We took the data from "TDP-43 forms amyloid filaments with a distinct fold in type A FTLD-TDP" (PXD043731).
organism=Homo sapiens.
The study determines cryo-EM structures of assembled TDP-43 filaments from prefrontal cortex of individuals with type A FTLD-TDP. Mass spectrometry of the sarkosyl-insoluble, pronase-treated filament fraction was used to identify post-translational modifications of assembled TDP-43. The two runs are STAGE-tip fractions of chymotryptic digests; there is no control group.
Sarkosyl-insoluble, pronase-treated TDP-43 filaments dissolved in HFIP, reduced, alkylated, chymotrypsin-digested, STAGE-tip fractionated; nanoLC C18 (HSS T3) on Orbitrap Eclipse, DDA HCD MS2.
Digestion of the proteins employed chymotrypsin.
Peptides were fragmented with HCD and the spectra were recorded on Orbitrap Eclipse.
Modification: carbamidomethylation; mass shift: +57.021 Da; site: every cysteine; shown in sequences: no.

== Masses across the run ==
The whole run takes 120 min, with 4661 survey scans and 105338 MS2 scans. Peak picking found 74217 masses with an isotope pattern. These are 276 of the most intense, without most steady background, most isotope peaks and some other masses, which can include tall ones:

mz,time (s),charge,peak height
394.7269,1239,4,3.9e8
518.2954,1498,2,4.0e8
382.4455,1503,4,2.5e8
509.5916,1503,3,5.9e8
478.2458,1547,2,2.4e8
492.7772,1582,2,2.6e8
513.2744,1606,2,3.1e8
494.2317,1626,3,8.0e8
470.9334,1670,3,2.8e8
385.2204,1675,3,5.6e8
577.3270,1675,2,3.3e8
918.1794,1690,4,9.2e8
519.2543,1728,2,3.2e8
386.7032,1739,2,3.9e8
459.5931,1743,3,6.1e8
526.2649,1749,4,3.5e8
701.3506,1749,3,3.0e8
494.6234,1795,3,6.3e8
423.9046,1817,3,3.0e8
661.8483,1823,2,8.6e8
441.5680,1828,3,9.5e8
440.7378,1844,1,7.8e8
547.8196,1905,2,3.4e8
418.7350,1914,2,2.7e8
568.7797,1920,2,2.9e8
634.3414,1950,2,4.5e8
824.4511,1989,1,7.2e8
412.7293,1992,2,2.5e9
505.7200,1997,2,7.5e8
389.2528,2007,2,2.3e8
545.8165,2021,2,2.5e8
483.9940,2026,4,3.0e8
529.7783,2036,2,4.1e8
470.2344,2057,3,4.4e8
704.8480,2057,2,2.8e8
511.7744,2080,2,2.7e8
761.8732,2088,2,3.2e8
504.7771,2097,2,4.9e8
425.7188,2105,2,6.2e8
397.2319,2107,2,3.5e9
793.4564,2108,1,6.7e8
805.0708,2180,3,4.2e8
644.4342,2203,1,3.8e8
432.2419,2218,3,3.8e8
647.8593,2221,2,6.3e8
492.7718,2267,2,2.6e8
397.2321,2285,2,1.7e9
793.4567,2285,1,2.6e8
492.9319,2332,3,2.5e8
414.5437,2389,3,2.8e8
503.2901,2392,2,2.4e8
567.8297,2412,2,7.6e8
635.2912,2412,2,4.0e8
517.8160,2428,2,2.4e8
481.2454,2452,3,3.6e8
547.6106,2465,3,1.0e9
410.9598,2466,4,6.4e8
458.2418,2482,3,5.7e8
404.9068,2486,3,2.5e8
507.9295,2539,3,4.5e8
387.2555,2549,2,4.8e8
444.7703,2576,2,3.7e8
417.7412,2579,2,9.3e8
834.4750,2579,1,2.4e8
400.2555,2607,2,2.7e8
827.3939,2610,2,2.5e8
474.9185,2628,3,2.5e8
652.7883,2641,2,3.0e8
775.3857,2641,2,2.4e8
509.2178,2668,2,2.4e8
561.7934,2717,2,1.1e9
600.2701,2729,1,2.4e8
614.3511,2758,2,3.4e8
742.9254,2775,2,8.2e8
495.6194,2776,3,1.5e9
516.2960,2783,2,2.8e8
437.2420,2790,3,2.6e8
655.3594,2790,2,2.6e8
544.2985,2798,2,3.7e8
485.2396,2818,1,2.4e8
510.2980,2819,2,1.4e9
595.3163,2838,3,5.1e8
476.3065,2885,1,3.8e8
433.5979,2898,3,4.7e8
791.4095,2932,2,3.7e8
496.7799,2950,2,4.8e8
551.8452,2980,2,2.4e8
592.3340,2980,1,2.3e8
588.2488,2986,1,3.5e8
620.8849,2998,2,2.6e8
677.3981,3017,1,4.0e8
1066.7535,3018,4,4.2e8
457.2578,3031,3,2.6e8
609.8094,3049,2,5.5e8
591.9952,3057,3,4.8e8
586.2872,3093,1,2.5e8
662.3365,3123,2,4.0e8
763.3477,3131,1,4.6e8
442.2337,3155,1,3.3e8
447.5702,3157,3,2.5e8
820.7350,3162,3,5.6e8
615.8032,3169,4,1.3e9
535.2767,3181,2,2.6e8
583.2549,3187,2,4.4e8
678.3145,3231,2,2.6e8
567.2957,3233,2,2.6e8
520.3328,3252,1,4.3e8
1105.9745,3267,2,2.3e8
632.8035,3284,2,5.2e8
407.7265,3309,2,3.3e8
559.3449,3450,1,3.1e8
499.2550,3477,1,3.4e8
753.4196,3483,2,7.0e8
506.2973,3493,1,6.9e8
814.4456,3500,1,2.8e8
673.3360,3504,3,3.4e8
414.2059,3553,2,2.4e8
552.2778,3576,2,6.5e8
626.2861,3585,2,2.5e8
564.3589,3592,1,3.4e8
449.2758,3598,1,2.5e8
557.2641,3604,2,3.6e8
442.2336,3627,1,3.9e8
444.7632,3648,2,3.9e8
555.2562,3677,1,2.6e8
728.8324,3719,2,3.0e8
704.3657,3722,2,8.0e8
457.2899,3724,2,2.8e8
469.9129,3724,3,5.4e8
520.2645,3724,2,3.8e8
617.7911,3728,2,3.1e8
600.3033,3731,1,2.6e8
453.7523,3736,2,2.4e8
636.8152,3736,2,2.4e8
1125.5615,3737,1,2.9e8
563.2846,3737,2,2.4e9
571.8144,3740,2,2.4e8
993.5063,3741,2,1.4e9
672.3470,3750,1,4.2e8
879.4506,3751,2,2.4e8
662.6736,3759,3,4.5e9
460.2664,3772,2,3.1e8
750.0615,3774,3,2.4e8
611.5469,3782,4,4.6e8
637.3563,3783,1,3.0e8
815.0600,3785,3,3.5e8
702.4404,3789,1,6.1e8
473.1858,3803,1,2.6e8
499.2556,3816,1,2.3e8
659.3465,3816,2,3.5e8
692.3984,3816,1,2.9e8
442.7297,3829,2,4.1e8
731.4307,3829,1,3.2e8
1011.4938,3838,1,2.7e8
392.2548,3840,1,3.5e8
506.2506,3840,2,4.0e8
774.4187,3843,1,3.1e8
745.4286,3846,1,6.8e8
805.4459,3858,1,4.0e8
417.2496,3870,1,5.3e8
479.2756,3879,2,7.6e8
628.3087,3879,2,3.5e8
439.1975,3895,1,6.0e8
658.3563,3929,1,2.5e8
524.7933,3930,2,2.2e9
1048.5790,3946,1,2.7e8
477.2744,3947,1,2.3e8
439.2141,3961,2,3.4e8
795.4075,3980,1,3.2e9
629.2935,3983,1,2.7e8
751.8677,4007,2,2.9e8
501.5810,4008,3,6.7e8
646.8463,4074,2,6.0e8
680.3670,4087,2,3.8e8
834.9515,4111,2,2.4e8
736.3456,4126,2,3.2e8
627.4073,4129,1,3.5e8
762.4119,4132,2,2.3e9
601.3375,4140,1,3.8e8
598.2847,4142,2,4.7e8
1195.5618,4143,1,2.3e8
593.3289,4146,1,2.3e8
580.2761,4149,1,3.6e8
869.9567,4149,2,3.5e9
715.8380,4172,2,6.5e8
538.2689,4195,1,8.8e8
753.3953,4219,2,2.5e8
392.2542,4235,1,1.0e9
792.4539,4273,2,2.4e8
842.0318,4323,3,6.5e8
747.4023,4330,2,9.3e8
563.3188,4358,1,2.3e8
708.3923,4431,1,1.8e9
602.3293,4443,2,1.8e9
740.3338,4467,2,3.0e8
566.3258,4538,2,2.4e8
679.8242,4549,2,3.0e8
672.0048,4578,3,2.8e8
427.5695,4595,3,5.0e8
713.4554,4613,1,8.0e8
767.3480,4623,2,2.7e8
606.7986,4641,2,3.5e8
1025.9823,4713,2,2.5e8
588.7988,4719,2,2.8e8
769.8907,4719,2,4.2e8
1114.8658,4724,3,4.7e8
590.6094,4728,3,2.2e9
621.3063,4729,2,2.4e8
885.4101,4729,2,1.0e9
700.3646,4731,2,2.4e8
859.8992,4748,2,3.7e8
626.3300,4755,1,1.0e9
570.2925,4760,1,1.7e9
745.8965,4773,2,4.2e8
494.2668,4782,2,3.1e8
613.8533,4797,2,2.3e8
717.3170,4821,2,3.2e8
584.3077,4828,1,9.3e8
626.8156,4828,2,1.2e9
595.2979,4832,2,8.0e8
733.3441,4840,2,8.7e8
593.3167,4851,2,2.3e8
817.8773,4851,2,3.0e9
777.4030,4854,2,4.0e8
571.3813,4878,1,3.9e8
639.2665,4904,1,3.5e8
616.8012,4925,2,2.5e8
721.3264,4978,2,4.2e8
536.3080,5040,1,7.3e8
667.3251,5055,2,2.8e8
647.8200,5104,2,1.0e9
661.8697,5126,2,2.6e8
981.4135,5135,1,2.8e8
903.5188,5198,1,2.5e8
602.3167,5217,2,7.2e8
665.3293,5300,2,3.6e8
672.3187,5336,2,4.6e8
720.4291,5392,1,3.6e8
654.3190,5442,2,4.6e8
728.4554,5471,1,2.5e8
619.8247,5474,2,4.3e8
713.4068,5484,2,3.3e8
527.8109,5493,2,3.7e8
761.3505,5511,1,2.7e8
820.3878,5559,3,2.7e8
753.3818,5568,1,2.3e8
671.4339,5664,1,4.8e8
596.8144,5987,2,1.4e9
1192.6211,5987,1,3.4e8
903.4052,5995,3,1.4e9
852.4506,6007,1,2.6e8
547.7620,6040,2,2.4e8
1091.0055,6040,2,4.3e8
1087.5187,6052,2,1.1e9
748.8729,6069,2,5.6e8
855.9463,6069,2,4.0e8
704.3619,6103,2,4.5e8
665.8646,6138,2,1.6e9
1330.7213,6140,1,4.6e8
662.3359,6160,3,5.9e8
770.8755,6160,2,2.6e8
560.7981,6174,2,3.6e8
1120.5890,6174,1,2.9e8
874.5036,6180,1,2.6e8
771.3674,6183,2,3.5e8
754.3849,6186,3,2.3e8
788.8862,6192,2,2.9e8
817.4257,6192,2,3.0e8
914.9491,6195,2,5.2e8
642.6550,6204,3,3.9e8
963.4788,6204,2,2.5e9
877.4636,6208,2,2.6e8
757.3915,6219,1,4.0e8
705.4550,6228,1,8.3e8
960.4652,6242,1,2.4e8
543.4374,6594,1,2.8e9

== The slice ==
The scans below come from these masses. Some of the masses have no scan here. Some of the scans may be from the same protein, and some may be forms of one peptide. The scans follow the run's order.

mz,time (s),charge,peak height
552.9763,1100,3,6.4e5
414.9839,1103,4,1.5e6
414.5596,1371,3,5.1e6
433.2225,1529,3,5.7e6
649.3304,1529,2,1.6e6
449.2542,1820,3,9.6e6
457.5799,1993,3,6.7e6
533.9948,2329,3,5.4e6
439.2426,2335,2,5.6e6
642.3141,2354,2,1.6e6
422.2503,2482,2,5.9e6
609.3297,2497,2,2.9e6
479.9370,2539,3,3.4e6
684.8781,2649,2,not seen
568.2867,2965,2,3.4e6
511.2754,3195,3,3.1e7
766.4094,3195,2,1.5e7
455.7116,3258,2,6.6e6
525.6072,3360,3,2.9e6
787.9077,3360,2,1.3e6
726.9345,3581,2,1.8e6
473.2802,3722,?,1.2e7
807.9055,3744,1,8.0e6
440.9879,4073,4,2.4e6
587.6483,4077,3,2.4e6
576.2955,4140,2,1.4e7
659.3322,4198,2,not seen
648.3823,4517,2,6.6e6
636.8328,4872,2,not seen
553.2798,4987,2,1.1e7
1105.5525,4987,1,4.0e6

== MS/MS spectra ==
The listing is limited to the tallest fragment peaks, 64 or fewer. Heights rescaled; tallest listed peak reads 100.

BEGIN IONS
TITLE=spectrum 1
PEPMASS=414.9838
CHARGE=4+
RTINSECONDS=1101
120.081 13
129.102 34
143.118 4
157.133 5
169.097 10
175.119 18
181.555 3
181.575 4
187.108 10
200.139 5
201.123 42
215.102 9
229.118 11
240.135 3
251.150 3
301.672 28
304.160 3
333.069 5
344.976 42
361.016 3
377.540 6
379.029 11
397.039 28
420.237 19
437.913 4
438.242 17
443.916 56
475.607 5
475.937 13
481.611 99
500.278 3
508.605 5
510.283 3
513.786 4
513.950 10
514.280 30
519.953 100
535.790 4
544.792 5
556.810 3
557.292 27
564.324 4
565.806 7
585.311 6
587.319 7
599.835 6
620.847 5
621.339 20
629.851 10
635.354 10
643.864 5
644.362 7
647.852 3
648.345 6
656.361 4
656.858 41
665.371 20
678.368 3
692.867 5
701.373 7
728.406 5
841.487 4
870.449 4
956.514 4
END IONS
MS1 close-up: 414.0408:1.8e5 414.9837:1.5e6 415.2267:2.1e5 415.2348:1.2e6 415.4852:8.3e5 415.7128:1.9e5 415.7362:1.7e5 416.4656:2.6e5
Putative peptide: VDLAKSRGVEAARER, 99%
Source protein: Glucose-6-phosphate isomerase (GPI, P06744)
Fragment assignments:
y14+++ 519.953
y13+++ 481.611
y12+++ 443.916
internal-DL-CO 201.123
y12-NH3++ 656.858
y5++ 301.672
y10-NH3++ 557.292
y11-NH3++ 621.339
y12++ 665.371
y11+++ 420.237
y1+ 175.119
internal-DL 229.118
y11++ 629.851
a2+ 187.108
b2+ 215.102
y10++ 565.806
y5-NH3+ 585.311
y10+++ 377.540
internal-AK 200.139
y11-H2O++ 620.847
y12-H2O++ 656.361
y8-NH3+ 870.449
y2+ 304.160

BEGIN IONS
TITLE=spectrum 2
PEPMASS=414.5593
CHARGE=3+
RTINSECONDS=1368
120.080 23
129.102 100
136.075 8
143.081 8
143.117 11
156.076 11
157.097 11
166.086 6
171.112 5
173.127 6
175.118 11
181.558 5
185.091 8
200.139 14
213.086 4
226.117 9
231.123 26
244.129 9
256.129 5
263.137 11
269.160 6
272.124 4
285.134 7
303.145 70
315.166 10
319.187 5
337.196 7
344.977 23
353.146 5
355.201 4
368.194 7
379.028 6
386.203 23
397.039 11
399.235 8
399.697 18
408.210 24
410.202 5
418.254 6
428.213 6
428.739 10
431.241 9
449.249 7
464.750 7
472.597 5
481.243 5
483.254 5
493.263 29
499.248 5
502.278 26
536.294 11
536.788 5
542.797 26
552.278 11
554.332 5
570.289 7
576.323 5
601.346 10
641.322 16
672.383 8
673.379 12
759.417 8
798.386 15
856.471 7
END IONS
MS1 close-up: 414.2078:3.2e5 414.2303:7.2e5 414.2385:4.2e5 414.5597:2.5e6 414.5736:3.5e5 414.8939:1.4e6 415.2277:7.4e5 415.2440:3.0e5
Putative peptide: AAKDPSAVAKHF, 99%
Source protein: Glucose-6-phosphate isomerase (GPI, P06744)
Fragment assignments:
y2+ 303.145
y4+ 502.278
b4+ 386.203
immonium F 120.080
b7+ 641.322
b6-H2O+ 552.278
y8++ 428.739
y5+ 601.346
internal-AKD 315.166
y3+ 431.241
b4-NH3++ 185.091
y6+ 672.383
y7+ 759.417
b2+ 143.081
y2-H2O+ 285.134
b6+ 570.289
internal-AKH 337.196
b4-H2O+ 368.194
y8+ 856.471
y1+ 166.086
internal-KDPS 428.213
internal-PSAVAK 554.332
b5+ 483.254
internal-PSA 256.129
internal-PSAV 355.201

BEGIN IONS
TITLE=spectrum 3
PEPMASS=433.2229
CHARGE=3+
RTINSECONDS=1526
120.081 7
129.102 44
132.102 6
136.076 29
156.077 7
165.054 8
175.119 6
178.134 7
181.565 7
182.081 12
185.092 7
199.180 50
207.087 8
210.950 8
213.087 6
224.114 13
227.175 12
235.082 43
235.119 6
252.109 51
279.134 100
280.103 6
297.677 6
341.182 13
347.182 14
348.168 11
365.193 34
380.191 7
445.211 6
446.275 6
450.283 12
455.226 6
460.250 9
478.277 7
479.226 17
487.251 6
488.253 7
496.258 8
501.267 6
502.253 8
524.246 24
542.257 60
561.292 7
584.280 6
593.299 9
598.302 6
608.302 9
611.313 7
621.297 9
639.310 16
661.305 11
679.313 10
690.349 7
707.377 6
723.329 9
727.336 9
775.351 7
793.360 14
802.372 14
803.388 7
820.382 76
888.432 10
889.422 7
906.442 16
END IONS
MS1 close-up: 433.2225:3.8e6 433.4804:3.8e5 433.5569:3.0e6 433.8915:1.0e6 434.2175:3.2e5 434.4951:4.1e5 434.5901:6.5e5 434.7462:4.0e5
Putative peptide: LLNHPDKGGSPY, 90% or ILNHPDKGGSPY, 5%
I/L variants: identical fragment masses.
Source protein: Mitochondrial import inner membrane translocase subunit TIM14 (DNAJC19, Q96DA6) (or a close relative)
Fragment assignments, assuming the first:
y2+ 279.134
y8+ 820.382
internal-PDKGGS 542.257
a2+ 199.180
internal-LNH 365.193
immonium Y 136.076
y9++ 479.226
y8-H2O+ 802.372
internal-PDK 341.182
b2+ 227.175
a4+ 450.283
y1+ 182.081
y7+ 723.329
y6+ 608.302
b6+ 690.349
b4+ 478.277
y11-NH3++ 584.280
internal-PDKGG 455.226

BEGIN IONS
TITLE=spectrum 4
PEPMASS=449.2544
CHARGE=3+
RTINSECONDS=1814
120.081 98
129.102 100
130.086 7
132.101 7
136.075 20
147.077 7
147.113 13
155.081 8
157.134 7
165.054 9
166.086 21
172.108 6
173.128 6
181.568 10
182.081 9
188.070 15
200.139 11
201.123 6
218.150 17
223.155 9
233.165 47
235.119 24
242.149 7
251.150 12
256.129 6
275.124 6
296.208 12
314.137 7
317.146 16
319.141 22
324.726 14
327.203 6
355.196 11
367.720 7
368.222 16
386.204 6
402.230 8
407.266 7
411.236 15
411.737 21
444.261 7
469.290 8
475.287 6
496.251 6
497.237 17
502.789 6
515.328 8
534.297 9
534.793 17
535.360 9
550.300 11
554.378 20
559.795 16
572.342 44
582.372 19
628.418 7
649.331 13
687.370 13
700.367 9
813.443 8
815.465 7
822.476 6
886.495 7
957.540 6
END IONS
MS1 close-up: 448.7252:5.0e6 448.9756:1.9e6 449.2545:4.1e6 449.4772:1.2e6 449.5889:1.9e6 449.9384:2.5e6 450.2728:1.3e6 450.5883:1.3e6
Putative peptide: FLQAAKDPSAVAK, 99%
Source protein: Glucose-6-phosphate isomerase (GPI, P06744)
Fragment assignments:
y1-H2O+ 129.102
immonium F 120.081
a2+ 233.165
y6+ 572.342
y2+ 218.150
y11-NH3++ 534.793
y7+ 687.370
y1+ 147.113
y2-H2O+ 200.139
internal-PSAV 355.196
y11-H2O++ 534.297
internal-AVA 242.149
y1-NH3+ 130.086
y8+ 815.465
y9+ 886.495
internal-AAKD 386.204
y5+ 475.287
y10+ 957.540
internal-PSA 256.129
y2-NH3+ 201.123

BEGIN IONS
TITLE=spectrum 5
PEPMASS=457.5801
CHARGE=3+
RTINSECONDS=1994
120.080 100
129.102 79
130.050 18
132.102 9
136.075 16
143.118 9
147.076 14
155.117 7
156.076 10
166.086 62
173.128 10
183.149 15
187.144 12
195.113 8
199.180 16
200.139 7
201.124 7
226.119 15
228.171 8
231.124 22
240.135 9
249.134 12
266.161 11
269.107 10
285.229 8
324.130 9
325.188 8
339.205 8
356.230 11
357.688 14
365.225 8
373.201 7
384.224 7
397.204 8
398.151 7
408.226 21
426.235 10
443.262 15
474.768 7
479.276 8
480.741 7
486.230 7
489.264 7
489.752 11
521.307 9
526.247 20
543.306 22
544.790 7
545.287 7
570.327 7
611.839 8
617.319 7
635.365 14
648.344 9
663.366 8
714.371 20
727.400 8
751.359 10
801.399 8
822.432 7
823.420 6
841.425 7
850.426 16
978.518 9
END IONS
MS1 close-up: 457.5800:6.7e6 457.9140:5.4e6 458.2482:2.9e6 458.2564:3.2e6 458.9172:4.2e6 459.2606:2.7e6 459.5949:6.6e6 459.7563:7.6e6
Putative peptide: KHMEPQVKQVF, 99%
Source protein: Mitochondrial import inner membrane translocase subunit TIM14 (DNAJC19, Q96DA6)
Fragment assignments:
immonium F 120.080
y1+ 166.086
b4+ 526.247
b7+ 850.426
b2-NH3+ 249.134
b2+ 266.161
internal-QVK 356.230
b6+ 751.359
b8+ 978.518
y4+ 521.307
internal-PQV 325.188
b3+ 397.204
internal-HME 398.151
a7+ 822.432
b9-NH3++ 545.287
b9-H2O++ 544.790

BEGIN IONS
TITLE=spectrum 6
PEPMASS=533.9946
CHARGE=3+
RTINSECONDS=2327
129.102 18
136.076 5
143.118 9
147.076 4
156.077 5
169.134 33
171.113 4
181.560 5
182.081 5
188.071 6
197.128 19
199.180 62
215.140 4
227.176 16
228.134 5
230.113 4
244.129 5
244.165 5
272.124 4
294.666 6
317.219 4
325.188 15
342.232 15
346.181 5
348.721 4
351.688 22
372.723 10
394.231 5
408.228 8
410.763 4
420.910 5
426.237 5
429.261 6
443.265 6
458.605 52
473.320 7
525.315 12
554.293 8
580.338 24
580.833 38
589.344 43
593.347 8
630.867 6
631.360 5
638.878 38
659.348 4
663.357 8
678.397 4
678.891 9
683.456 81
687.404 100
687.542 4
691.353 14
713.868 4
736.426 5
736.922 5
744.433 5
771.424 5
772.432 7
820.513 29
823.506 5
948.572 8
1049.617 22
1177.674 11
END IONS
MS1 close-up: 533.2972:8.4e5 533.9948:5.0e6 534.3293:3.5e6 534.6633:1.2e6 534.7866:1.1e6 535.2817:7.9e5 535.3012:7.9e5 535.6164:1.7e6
Putative peptide: LIPVQTQHPIRKGL, 99%
Source protein: Glucose-6-phosphate isomerase (GPI, P06744)
Fragment assignments:
y12++ 687.404
y6+ 683.456
a2+ 199.180
y12+++ 458.605
y10++ 589.344
y10-NH3++ 580.833
y11++ 638.878
internal-PV-CO 169.134
y7+ 820.513
y10-H2O++ 580.338
y9+ 1049.617
internal-PV 197.128
b2+ 227.176
y6++ 342.232
internal-PVQ 325.188
internal-PVQTQH 691.353
y9++ 525.315
y10+ 1177.674
y12-NH3++ 678.891
internal-PVQTQ 554.293
y8+ 948.572
y4+ 473.320
internal-PVQT 426.237
internal-VQ 228.134
y12-H2O++ 678.397
y7++ 410.763
y2-H2O+ 171.113
internal-QT 230.113
y3+ 317.219

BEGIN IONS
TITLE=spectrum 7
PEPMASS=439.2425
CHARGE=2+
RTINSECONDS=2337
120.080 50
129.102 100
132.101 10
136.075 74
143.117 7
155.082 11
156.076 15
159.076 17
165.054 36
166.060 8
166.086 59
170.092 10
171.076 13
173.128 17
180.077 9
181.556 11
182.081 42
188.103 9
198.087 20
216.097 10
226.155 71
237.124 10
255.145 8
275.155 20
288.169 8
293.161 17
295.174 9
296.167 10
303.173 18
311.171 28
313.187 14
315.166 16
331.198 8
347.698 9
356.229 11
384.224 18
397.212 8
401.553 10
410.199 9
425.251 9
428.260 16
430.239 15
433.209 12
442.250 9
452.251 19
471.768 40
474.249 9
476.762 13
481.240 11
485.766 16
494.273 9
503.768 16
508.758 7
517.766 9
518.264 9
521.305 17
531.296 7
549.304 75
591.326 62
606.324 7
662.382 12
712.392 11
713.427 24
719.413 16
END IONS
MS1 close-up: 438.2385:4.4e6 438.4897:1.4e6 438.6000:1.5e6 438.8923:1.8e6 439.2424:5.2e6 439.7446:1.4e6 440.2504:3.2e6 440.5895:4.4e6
Putative peptide: QSLPKSAF, 95%
Source protein: Mitochondrial import inner membrane translocase subunit TIM14 (DNAJC19, Q96DA6)
Fragment assignments:
y5+ 549.304
y1+ 166.086
immonium F 120.080
b3-H2O+ 311.171
y5++ 275.155
b2-H2O+ 198.087
y4+ 452.251
internal-PKSA 384.224
parent-H2O++ 430.239
internal-PKS 313.187
y6+ 662.382
b7+ 712.392
y2+ 237.124
b2+ 216.097
b7-H2O++ 347.698
internal-PKS-H2O 295.174
a2+ 188.103
y5-H2O+ 531.296

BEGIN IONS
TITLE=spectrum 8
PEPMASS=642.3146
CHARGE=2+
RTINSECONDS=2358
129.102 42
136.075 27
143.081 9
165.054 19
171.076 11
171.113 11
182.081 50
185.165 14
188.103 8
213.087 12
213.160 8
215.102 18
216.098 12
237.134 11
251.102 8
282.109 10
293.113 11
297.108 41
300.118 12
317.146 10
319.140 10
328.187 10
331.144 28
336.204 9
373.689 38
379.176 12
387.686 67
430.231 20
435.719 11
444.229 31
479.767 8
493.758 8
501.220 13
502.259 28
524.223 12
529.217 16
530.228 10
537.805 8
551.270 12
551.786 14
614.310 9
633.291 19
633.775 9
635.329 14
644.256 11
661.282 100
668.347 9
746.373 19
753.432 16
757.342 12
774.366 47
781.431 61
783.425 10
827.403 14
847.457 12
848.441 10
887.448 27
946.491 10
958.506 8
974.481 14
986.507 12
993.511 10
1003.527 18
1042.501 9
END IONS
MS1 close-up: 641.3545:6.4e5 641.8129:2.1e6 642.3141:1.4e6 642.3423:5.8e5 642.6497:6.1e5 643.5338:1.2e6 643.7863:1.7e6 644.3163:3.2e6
Putative peptide: NTNHGHILVDY at M+1, 99%
Source protein: Glucose-6-phosphate isomerase (GPI, P06744)
Fragment assignments:
b6+ 661.282
b7++ 387.686
y1+ 182.081
b7+ 774.366
y2+ 297.108
b8++ 444.229
b6++ 331.144
immonium Y 136.075
b8+ 887.448
a7+ 746.373
internal-VD 215.102
internal-LV-CO 185.165
b2+ 216.098
b5+ 524.223
b10++ 551.270
b7-NH3++ 379.176
b7-NH3+ 757.342
b9+ 986.507
b6-NH3+ 644.256
b8-NH3++ 435.719
internal-LVD 328.187
a2+ 188.103
b9++ 493.758
internal-LV 213.160

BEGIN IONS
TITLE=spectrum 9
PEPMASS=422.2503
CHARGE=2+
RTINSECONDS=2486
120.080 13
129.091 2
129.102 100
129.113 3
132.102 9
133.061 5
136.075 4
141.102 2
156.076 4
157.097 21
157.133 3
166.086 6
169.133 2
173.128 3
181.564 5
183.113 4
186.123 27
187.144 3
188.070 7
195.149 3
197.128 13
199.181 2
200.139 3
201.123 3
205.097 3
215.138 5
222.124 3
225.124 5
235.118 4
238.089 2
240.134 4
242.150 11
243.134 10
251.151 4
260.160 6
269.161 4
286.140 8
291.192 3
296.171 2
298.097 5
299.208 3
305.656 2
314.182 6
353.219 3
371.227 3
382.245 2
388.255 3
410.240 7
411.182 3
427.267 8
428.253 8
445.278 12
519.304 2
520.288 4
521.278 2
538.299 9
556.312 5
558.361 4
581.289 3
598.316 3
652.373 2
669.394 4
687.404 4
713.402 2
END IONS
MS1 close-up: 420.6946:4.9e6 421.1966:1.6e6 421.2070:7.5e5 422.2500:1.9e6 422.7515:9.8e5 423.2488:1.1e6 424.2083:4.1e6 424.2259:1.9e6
Putative peptide: GVELGKQL, 99%
Source protein: Glucose-6-phosphate isomerase (GPI, P06744)
Fragment assignments:
a2+ 129.102
internal-GK 186.123
b2+ 157.097
y4+ 445.278
y2-H2O+ 242.150
y2-NH3+ 243.134
y1+ 132.102
y4-NH3+ 428.253
y4-H2O+ 427.267
b3+ 286.140
y2+ 260.160
internal-GKQ 314.182
y5+ 558.361
y6-H2O+ 669.394
y6+ 687.404
internal-LGK 299.208
y3-NH3+ 371.227
y3+ 388.255

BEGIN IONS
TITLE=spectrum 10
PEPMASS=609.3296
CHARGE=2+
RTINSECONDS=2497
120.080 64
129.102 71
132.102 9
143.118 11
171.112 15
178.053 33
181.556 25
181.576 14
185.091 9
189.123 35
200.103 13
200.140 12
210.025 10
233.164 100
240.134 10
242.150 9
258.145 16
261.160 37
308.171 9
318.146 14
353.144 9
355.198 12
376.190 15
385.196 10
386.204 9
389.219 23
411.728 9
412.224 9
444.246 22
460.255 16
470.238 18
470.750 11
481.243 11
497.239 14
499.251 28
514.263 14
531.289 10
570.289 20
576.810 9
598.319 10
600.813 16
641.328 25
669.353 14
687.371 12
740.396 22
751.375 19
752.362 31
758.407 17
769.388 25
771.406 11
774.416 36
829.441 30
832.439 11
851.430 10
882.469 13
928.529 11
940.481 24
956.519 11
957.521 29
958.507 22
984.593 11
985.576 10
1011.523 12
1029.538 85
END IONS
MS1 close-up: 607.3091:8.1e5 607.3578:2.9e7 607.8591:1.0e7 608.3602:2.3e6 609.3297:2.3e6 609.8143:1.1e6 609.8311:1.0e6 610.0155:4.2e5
Compared with scan 4, the neutral mass is about 128.10 Da lighter. Shifted by that mass: that scan's y6+ to 444.246 (y5+ here), y8+ to 687.371 (y7+ here), y9+ to 758.407 (y8+ here), y10+ to 829.441 (y9+ here).
Putative peptide: FLQAAKDPSAVA, 99%
Source protein: Glucose-6-phosphate isomerase (GPI, P06744)
Fragment assignments:
a2+ 233.164
b10+ 1029.538
immonium F 120.080
b2+ 261.160
b7+ 774.416
y2+ 189.123
y9+ 829.441
b9-H2O+ 940.481
b3+ 389.219
y8-H2O+ 740.396
y5+ 444.246
b9+ 958.507
y8+ 758.407
internal-SAV 258.145
parent-NH3++ 600.813
b4+ 460.255
y2-H2O+ 171.112
y7-H2O+ 669.353
b5-NH3+ 514.263
internal-QA 200.103
b10-H2O+ 1011.523
internal-AK 200.140
internal-PSAV 355.198
y7+ 687.371
b9-H2O++ 470.750
b5+ 531.289
internal-SAV-H2O 240.134
internal-AAKD 386.204
internal-PS 185.091
y3-H2O+ 242.150

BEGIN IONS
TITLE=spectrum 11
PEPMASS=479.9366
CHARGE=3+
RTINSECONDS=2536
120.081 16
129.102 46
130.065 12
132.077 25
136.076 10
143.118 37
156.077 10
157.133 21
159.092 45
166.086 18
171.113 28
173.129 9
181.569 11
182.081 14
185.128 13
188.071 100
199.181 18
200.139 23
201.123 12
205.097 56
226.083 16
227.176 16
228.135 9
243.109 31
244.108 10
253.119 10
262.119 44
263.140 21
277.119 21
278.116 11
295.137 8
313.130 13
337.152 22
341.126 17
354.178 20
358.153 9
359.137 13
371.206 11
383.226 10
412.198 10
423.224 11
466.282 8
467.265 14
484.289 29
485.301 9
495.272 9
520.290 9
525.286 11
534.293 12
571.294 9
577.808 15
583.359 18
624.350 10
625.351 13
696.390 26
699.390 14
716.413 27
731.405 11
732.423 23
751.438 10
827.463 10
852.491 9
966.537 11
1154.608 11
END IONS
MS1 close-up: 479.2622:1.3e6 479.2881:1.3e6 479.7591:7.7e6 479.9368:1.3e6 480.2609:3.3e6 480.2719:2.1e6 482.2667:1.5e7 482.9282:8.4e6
Putative peptide: VALSTNTTKVKEF, 99%
Source protein: Glucose-6-phosphate isomerase (GPI, P06744)
Fragment assignments:
a2+ 143.118
b2+ 171.113
y2-H2O+ 277.119
y1+ 166.086
immonium F 120.081
y10++ 577.808
y11-H2O++ 625.351
y9++ 534.293
y9-H2O++ 525.286
y8+ 966.537
y10+ 1154.608
y3+ 423.224
y6+ 751.438
y7+ 852.491
Apparently also in the isolation window: NQKIVNGW, charge 2, m/z 479.76; its peaks: y1+ 205.097, b2+ 243.109, y2+ 262.119, b3+ 371.206, b4+ 484.289, b5+ 583.359, y6+ 716.413

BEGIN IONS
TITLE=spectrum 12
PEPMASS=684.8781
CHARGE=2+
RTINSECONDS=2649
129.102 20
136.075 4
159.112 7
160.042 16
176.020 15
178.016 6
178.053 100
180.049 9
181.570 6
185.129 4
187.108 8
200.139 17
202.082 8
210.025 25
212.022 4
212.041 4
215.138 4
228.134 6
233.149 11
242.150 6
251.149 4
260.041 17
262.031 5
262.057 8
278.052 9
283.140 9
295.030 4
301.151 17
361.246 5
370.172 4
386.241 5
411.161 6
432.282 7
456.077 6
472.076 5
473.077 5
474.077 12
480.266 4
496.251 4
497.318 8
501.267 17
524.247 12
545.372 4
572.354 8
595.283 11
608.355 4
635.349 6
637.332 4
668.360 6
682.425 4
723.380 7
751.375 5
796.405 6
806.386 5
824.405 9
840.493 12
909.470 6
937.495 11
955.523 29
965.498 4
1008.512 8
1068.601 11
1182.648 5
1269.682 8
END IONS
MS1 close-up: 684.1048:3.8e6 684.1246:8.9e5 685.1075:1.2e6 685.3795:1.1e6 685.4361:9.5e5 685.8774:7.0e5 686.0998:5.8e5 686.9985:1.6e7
Putative peptide: VSNIDGTHIAKTL, 99%
Source protein: Glucose-6-phosphate isomerase (GPI, P06744)
Fragment assignments:
y9+ 955.523
b3+ 301.151
y8+ 840.493
y2+ 233.149
y10+ 1068.601
b3-H2O+ 283.140
b10+ 1008.512
b2+ 187.108
y12+ 1269.682
y4+ 432.282
a2+ 159.112
internal-DGTH 411.161
y12++ 635.349
y11+ 1182.648
y3+ 361.246
b8-H2O+ 806.386
y2-H2O+ 215.138
y6+ 682.425
b10-NH3++ 496.251
y5+ 545.372

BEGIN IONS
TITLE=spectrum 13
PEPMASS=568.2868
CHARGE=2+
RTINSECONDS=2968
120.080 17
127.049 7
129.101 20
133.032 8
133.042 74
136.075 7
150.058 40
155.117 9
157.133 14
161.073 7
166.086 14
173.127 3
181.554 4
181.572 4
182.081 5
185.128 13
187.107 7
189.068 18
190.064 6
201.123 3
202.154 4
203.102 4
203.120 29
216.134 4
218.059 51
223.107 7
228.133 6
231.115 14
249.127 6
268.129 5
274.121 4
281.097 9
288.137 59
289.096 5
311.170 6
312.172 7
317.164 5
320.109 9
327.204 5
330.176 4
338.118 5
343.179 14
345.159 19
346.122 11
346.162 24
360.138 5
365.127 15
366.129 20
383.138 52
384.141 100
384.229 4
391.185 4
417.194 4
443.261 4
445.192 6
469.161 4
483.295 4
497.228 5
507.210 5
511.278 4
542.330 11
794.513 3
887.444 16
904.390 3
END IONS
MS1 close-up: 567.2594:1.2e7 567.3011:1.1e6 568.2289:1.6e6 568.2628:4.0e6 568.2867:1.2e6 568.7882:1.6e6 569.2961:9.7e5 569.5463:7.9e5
Putative peptide: SKNLVTEDVM, 90%
Source protein: Glucose-6-phosphate isomerase (GPI, P06744)
Fragment assignments:
y1+ 150.058
b8+ 887.444
y2-H2O+ 231.115
b5+ 542.330
y2+ 249.127
b4+ 443.261
b2+ 216.134
b3+ 330.176

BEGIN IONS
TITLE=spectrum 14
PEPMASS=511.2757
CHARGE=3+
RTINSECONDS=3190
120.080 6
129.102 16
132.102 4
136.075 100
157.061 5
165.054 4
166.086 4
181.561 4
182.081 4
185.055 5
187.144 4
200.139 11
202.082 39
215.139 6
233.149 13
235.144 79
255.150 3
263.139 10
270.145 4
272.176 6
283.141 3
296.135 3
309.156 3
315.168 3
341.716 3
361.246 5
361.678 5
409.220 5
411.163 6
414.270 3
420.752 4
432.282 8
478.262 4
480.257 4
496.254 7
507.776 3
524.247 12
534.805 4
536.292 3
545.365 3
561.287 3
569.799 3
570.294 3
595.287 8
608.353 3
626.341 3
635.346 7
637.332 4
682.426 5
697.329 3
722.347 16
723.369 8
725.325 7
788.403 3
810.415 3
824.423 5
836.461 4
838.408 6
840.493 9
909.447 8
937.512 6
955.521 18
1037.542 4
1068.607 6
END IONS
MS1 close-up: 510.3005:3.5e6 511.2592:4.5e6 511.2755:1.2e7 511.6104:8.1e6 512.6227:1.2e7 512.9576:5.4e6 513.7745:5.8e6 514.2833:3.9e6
Against scan 12, this peptide measures about 163.06 Da heavier. Shared peaks include scan 12's y3+, y4+, y5+, y6+, y8+, y9+, y10+ and y12++.
Putative peptide: YVSNIDGTHIAKTL, 99%
Source protein: Glucose-6-phosphate isomerase (GPI, P06744)
Fragment assignments:
immonium Y 136.075
a2+ 235.144
internal-SN 202.082
y9+ 955.521
y2+ 233.149
internal-AK 200.139
b2+ 263.139
y8+ 840.493
y4+ 432.282
y12++ 635.346
y2-H2O+ 215.139
y10+ 1068.607
internal-DGTH 411.163
y9-H2O+ 937.512
y3+ 361.246
internal-GTHI 409.220
y6+ 682.426
y10++ 534.805
y1+ 132.102
y9++ 478.262
y8++ 420.752
y4-H2O+ 414.270
internal-SNI 315.168
y12-H2O++ 626.341
y5+ 545.365
y6++ 341.716
internal-GTH 296.135

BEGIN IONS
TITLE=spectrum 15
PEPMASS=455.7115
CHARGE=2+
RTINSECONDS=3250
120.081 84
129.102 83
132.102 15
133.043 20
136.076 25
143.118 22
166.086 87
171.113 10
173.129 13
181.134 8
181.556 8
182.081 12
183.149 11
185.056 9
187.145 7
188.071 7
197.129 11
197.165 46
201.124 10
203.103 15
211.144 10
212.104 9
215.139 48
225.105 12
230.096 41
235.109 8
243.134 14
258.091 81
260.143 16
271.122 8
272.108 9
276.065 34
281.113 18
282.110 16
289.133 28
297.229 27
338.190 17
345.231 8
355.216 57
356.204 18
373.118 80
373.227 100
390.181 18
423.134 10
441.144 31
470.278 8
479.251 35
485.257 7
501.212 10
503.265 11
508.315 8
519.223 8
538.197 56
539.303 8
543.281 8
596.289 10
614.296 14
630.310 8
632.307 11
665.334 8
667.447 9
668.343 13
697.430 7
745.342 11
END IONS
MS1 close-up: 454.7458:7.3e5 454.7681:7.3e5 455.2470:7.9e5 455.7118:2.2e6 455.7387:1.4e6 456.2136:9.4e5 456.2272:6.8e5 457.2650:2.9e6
Putative peptide: KMIPCDF, 99%
Source protein: Glucose-6-phosphate isomerase (GPI, P06744)
Fragment assignments:
b3+ 373.227
y1+ 166.086
immonium F 120.081
internal-PCD 373.118
b3-H2O+ 355.216
y4+ 538.197
y3+ 441.144
immonium C(cam) 133.043
b3-NH3+ 356.204
y2+ 281.113
b2+ 260.143
b6+ 745.342
y3-H2O+ 423.134
b5+ 630.310
a3+ 345.231
b4+ 470.278

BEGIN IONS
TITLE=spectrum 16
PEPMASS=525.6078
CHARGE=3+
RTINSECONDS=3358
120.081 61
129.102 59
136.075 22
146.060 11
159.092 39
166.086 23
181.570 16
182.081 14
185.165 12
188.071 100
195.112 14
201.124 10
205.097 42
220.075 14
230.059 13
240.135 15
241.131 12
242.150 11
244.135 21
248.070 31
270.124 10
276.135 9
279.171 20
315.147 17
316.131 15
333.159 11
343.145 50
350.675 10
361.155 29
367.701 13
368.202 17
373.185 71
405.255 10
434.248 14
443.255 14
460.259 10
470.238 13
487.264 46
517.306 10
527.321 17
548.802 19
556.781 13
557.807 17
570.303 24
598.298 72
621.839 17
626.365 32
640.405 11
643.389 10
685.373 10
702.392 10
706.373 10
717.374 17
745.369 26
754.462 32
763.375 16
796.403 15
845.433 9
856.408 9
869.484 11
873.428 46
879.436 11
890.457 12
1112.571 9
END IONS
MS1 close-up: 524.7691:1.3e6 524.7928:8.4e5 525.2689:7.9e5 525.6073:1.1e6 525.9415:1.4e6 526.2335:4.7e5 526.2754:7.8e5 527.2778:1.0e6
Putative peptide: TRDPQFQKLQQW, 99%
Source protein: Glucose-6-phosphate isomerase (GPI, P06744)
Fragment assignments:
b5+ 598.298
b3+ 373.185
immonium F 120.081
b7+ 873.428
y1+ 205.097
immonium W 159.092
b6+ 745.369
a5+ 570.303
b9-H2O++ 548.802
b10++ 621.839
b9++ 557.807
a6+ 717.374
y2-H2O+ 315.147
y2-NH3+ 316.131
b4+ 470.238
b2-NH3+ 241.131
y2+ 333.159
y5+ 702.392
y5-NH3+ 685.373
b7-NH3+ 856.408
a7+ 845.433

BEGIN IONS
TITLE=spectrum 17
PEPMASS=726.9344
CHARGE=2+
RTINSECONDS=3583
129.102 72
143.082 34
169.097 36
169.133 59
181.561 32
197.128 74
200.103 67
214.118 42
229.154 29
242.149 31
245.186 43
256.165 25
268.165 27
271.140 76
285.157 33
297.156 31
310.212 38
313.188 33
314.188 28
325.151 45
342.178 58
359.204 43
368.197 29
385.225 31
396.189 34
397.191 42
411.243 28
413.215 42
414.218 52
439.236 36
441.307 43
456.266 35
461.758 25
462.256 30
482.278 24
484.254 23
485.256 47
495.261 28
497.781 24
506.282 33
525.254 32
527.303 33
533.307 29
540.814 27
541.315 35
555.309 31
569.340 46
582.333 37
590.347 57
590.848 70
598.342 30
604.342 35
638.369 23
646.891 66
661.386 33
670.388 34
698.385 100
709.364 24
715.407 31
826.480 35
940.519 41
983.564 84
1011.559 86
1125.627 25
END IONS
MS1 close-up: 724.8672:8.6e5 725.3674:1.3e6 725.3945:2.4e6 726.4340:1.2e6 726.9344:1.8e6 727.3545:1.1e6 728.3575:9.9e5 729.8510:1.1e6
Putative peptide: RTTPLEKNAPVLL at M+1, 99%
Source protein: Glucose-6-phosphate isomerase (GPI, P06744)
Fragment assignments:
b6+ 698.385
b9+ 1011.559
a9+ 983.564
b3-NH3+ 342.178
b5+ 569.340
y2+ 245.186
b3+ 359.204
y4+ 441.307
b8+ 940.519
internal-PVL 310.212
b11++ 604.342
b7+ 826.480
a6+ 670.388
b9++ 506.282
b8-NH3++ 462.256
internal-APV 268.165
b8-H2O++ 461.758

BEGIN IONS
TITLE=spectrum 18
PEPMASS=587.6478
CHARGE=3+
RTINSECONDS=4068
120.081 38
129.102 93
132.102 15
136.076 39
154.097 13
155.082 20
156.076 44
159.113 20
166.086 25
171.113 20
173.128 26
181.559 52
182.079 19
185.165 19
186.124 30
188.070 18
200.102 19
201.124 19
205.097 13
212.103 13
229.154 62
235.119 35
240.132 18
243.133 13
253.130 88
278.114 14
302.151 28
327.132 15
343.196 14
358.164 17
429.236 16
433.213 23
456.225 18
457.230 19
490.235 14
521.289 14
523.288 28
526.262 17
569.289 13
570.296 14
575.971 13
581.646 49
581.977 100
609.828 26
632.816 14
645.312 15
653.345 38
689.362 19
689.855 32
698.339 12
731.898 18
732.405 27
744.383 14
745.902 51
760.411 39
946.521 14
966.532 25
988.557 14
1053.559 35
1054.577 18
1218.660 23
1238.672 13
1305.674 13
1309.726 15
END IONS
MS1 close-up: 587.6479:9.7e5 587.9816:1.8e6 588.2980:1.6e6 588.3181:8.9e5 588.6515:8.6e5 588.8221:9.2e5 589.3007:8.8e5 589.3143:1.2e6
Putative peptide: QAAGKSPEDLERLLPH, 90%
Source protein: Glucose-6-phosphate isomerase (GPI, P06744)
Fragment assignments:
parent-NH3+++ 581.977
y2+ 253.130
y13++ 745.902
parent-H2O+++ 581.646
y1+ 156.076
y11++ 653.345
y2-H2O+ 235.119
b13-NH3++ 689.855
y10++ 609.828
y10+ 1218.660
b13-H2O++ 689.362
b2+ 200.102
internal-EDL 358.164
b6-NH3+ 526.262
b12-H2O++ 632.816
y11+ 1305.674

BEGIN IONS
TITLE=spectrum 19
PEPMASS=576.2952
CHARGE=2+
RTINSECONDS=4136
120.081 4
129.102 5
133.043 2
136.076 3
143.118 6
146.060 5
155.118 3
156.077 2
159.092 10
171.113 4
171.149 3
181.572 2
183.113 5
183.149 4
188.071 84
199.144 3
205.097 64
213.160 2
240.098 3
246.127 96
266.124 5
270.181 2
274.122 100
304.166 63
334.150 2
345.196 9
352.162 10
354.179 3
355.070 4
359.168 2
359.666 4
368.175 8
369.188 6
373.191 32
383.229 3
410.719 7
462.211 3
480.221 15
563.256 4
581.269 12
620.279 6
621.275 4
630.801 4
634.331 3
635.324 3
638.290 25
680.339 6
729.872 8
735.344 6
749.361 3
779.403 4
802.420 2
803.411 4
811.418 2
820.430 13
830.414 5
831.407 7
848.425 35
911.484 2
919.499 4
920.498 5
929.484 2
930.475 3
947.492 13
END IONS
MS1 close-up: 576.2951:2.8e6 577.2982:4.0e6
Putative peptide: VDHQTGPIVW, 99%
Source protein: Glucose-6-phosphate isomerase (GPI, P06744)
Fragment assignments:
y1+ 205.097
y2+ 304.166
b8+ 848.425
b6+ 638.290
b4+ 480.221
b9+ 947.492
a8+ 820.430
b5+ 581.269
immonium W 159.092
b3+ 352.162
b7++ 368.175
b8-NH3+ 831.407
b6-H2O+ 620.279
b7+ 735.344
b8-H2O+ 830.414
a9+ 919.499
b5-H2O+ 563.256
b7-NH3++ 359.666
b9-NH3+ 930.475
b4-H2O+ 462.211
b9-H2O+ 929.484
b7-H2O++ 359.168
b3-H2O+ 334.150

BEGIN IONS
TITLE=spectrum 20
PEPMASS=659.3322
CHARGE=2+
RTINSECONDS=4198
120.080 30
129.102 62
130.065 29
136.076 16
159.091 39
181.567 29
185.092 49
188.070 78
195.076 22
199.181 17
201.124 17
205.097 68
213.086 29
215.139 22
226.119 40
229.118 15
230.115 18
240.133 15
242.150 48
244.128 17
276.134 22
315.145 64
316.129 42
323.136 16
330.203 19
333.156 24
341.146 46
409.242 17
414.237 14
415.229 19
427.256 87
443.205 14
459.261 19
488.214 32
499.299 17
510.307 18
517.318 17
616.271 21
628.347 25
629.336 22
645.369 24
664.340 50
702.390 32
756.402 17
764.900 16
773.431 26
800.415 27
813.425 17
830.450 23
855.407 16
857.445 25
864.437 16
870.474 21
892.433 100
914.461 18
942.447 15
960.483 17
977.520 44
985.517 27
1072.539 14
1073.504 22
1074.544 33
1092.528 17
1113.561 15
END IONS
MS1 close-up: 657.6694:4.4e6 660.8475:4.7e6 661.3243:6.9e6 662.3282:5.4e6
Compared with scan 16, this peptide measures about 257.15 Da lighter. Recurring here: that scan's y1+, y2+ and y5+. Moved by the same mass: scan 16's b4+ to 213.086 (b2+ here), b5+ to 341.146 (b3+ here), b6+ to 488.214 (b4+ here), b7+ to 616.271 (b5+ here).
Putative peptide: DPQFQKLQQW, 99%
Source protein: Glucose-6-phosphate isomerase (GPI, P06744)
Fragment assignments:
y1+ 205.097
y2-H2O+ 315.145
a2+ 185.092
b3+ 341.146
y7+ 977.520
y2-NH3+ 316.129
immonium W 159.091
b4+ 488.214
y5+ 702.390
immonium F 120.080
b2+ 213.086
b8+ 985.517
b7+ 857.445
y2+ 333.156
y6+ 830.450
b2-H2O+ 195.076
internal-PQFQK 629.336
b5+ 616.271
y6-NH3+ 813.425
y7-NH3+ 960.483
b3-H2O+ 323.136
b9+ 1113.561
y3-H2O+ 443.205

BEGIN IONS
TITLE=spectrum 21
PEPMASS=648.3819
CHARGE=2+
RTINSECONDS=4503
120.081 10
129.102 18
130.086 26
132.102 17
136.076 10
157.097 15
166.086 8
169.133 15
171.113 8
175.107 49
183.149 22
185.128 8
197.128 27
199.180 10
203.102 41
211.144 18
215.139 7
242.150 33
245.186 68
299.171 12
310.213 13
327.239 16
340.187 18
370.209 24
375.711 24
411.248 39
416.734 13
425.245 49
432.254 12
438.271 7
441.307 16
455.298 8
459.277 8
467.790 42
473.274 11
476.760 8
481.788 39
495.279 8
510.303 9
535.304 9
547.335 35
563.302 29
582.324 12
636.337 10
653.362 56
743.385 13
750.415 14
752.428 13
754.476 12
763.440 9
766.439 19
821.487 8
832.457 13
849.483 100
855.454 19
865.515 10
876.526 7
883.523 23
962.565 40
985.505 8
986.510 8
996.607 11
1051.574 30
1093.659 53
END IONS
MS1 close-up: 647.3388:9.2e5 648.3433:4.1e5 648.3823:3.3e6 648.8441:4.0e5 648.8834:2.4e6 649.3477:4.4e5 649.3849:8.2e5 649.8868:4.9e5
Putative peptide: TTPLEKNAPVLL, 99%
Source protein: Glucose-6-phosphate isomerase (GPI, P06744)
Fragment assignments:
y2+ 245.186
internal-PLEKNA 653.362
y10+ 1093.659
a2+ 175.107
b2+ 203.102
y10++ 547.335
b10+ 1051.574
y8+ 883.523
b8+ 855.454
internal-PLE 340.187
y1+ 132.102
y4+ 441.307
internal-PVL 310.213
y7+ 754.476
internal-PLEKN 582.324
y9+ 996.607
y8-H2O+ 865.515
b9++ 476.760

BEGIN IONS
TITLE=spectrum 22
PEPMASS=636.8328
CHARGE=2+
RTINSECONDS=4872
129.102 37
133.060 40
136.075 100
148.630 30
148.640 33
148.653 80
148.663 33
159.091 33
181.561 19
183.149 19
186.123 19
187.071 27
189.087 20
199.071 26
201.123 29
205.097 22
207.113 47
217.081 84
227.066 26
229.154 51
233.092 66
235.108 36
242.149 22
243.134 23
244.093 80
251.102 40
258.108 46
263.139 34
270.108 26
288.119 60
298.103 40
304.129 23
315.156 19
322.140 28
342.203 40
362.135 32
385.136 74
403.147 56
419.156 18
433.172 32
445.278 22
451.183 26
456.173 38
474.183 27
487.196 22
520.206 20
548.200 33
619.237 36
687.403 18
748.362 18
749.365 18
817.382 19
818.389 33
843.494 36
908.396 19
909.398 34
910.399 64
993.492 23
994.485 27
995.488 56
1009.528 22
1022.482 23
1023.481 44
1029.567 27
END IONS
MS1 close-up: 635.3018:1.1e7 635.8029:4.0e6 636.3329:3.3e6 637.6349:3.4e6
Putative peptide: DQWGVELGKQL, 99%
Source protein: Glucose-6-phosphate isomerase (GPI, P06744)
Fragment assignments:
b2+ 244.093
b9-H2O+ 995.488
y8+ 843.494
immonium W 159.091
y9+ 1029.567
b2-NH3+ 227.066
y2-NH3+ 243.134
y2-H2O+ 242.149
b4+ 487.196
y4+ 445.278
y6+ 687.403

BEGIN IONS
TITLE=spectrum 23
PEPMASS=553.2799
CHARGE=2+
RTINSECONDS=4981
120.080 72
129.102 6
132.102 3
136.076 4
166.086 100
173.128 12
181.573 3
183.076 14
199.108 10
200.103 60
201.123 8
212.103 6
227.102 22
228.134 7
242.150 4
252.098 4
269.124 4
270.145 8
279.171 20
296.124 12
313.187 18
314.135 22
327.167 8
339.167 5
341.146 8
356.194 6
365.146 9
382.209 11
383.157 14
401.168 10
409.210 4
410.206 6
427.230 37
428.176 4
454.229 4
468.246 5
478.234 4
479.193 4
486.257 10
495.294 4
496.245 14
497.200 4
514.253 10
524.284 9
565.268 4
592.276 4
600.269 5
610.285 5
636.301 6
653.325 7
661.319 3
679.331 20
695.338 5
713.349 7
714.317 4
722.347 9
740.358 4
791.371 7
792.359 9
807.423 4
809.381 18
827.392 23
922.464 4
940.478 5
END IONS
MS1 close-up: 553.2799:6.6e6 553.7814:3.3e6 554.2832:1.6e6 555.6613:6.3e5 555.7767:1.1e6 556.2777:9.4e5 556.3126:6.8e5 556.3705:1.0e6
Putative peptide: AQLNPESSLF, 99%
Source protein: Glucose-6-phosphate isomerase (GPI, P06744)
Fragment assignments:
y1+ 166.086
immonium F 120.080
b2+ 200.103
b4+ 427.230
b8+ 827.392
internal-PES 314.135
internal-PE 227.102
y6+ 679.331
y2+ 279.171
b3+ 313.187
b8-H2O+ 809.381
b2-NH3+ 183.076
internal-PES-H2O 296.124
internal-SL-CO 173.128
internal-PE-CO 199.108
internal-PESSL 514.253
internal-PESS 401.168
b7-H2O+ 722.347
b5+ 524.284
internal-SL 201.123
internal-NPE 341.146
internal-LN 228.134
b6+ 653.325
internal-NP 212.103
b4-NH3+ 410.206
internal-QLN 356.194
b6-NH3+ 636.301
b9+ 940.478
internal-NPES 428.176
internal-QL 242.150
internal-LNPE 454.229
b9-H2O+ 922.464
b7+ 740.358
y6-H2O+ 661.319

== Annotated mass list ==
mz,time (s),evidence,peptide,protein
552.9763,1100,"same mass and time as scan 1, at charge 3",VDLAKSRGVEAARER,GPI
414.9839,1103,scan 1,VDLAKSRGVEAARER,GPI
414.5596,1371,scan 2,AAKDPSAVAKHF,GPI
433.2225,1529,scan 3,LLNHPDKGGSPY,DNAJC19 (or a close relative)
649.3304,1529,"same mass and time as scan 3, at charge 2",LLNHPDKGGSPY,DNAJC19 (or a close relative)
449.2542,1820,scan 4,FLQAAKDPSAVAK,GPI
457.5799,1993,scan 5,KHMEPQVKQVF,DNAJC19
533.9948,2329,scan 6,LIPVQTQHPIRKGL,GPI
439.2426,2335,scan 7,QSLPKSAF,DNAJC19
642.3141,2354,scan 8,NTNHGHILVDY at M+1,GPI
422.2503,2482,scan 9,GVELGKQL,GPI
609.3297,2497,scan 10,FLQAAKDPSAVA,GPI
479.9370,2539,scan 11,VALSTNTTKVKEF,GPI
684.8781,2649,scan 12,VSNIDGTHIAKTL,GPI
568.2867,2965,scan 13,SKNLVTEDVM,GPI
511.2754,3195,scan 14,YVSNIDGTHIAKTL,GPI
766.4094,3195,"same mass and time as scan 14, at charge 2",YVSNIDGTHIAKTL,GPI
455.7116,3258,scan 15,KMIPCDF,GPI
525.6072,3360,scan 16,TRDPQFQKLQQW,GPI
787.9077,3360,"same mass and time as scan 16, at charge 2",TRDPQFQKLQQW,GPI
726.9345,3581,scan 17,RTTPLEKNAPVLL at M+1,GPI
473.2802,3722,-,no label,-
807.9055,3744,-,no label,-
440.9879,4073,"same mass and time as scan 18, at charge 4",QAAGKSPEDLERLLPH,GPI
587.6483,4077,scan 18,QAAGKSPEDLERLLPH,GPI
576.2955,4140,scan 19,VDHQTGPIVW,GPI
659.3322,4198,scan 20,DPQFQKLQQW,GPI
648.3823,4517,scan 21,TTPLEKNAPVLL,GPI
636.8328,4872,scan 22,DQWGVELGKQL,GPI
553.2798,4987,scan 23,AQLNPESSLF,GPI
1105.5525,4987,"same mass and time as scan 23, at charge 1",AQLNPESSLF,GPI

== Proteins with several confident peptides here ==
- Scans 1, 2, 4, 6, 8, 9, 10, 11, 12, 13, 14, 15, 16, 17, 18, 19, 20, 21, 22 and 23: 20 peptides of Glucose-6-phosphate isomerase (GPI, P06744). These scans cover residues 5-16, 45-65, 69-83, 183-206, 229-256, 308-320, 371-380, 400-420, 450-465 and 511-521 of its 558 residues.
- Scans 3, 5 and 7: 3 peptides of Mitochondrial import inner membrane translocase subunit TIM14 (DNAJC19, Q96DA6). These scans cover residues 27-45 and 87-98 of its 116 residues. 1 of the peptides could also come from a close relative.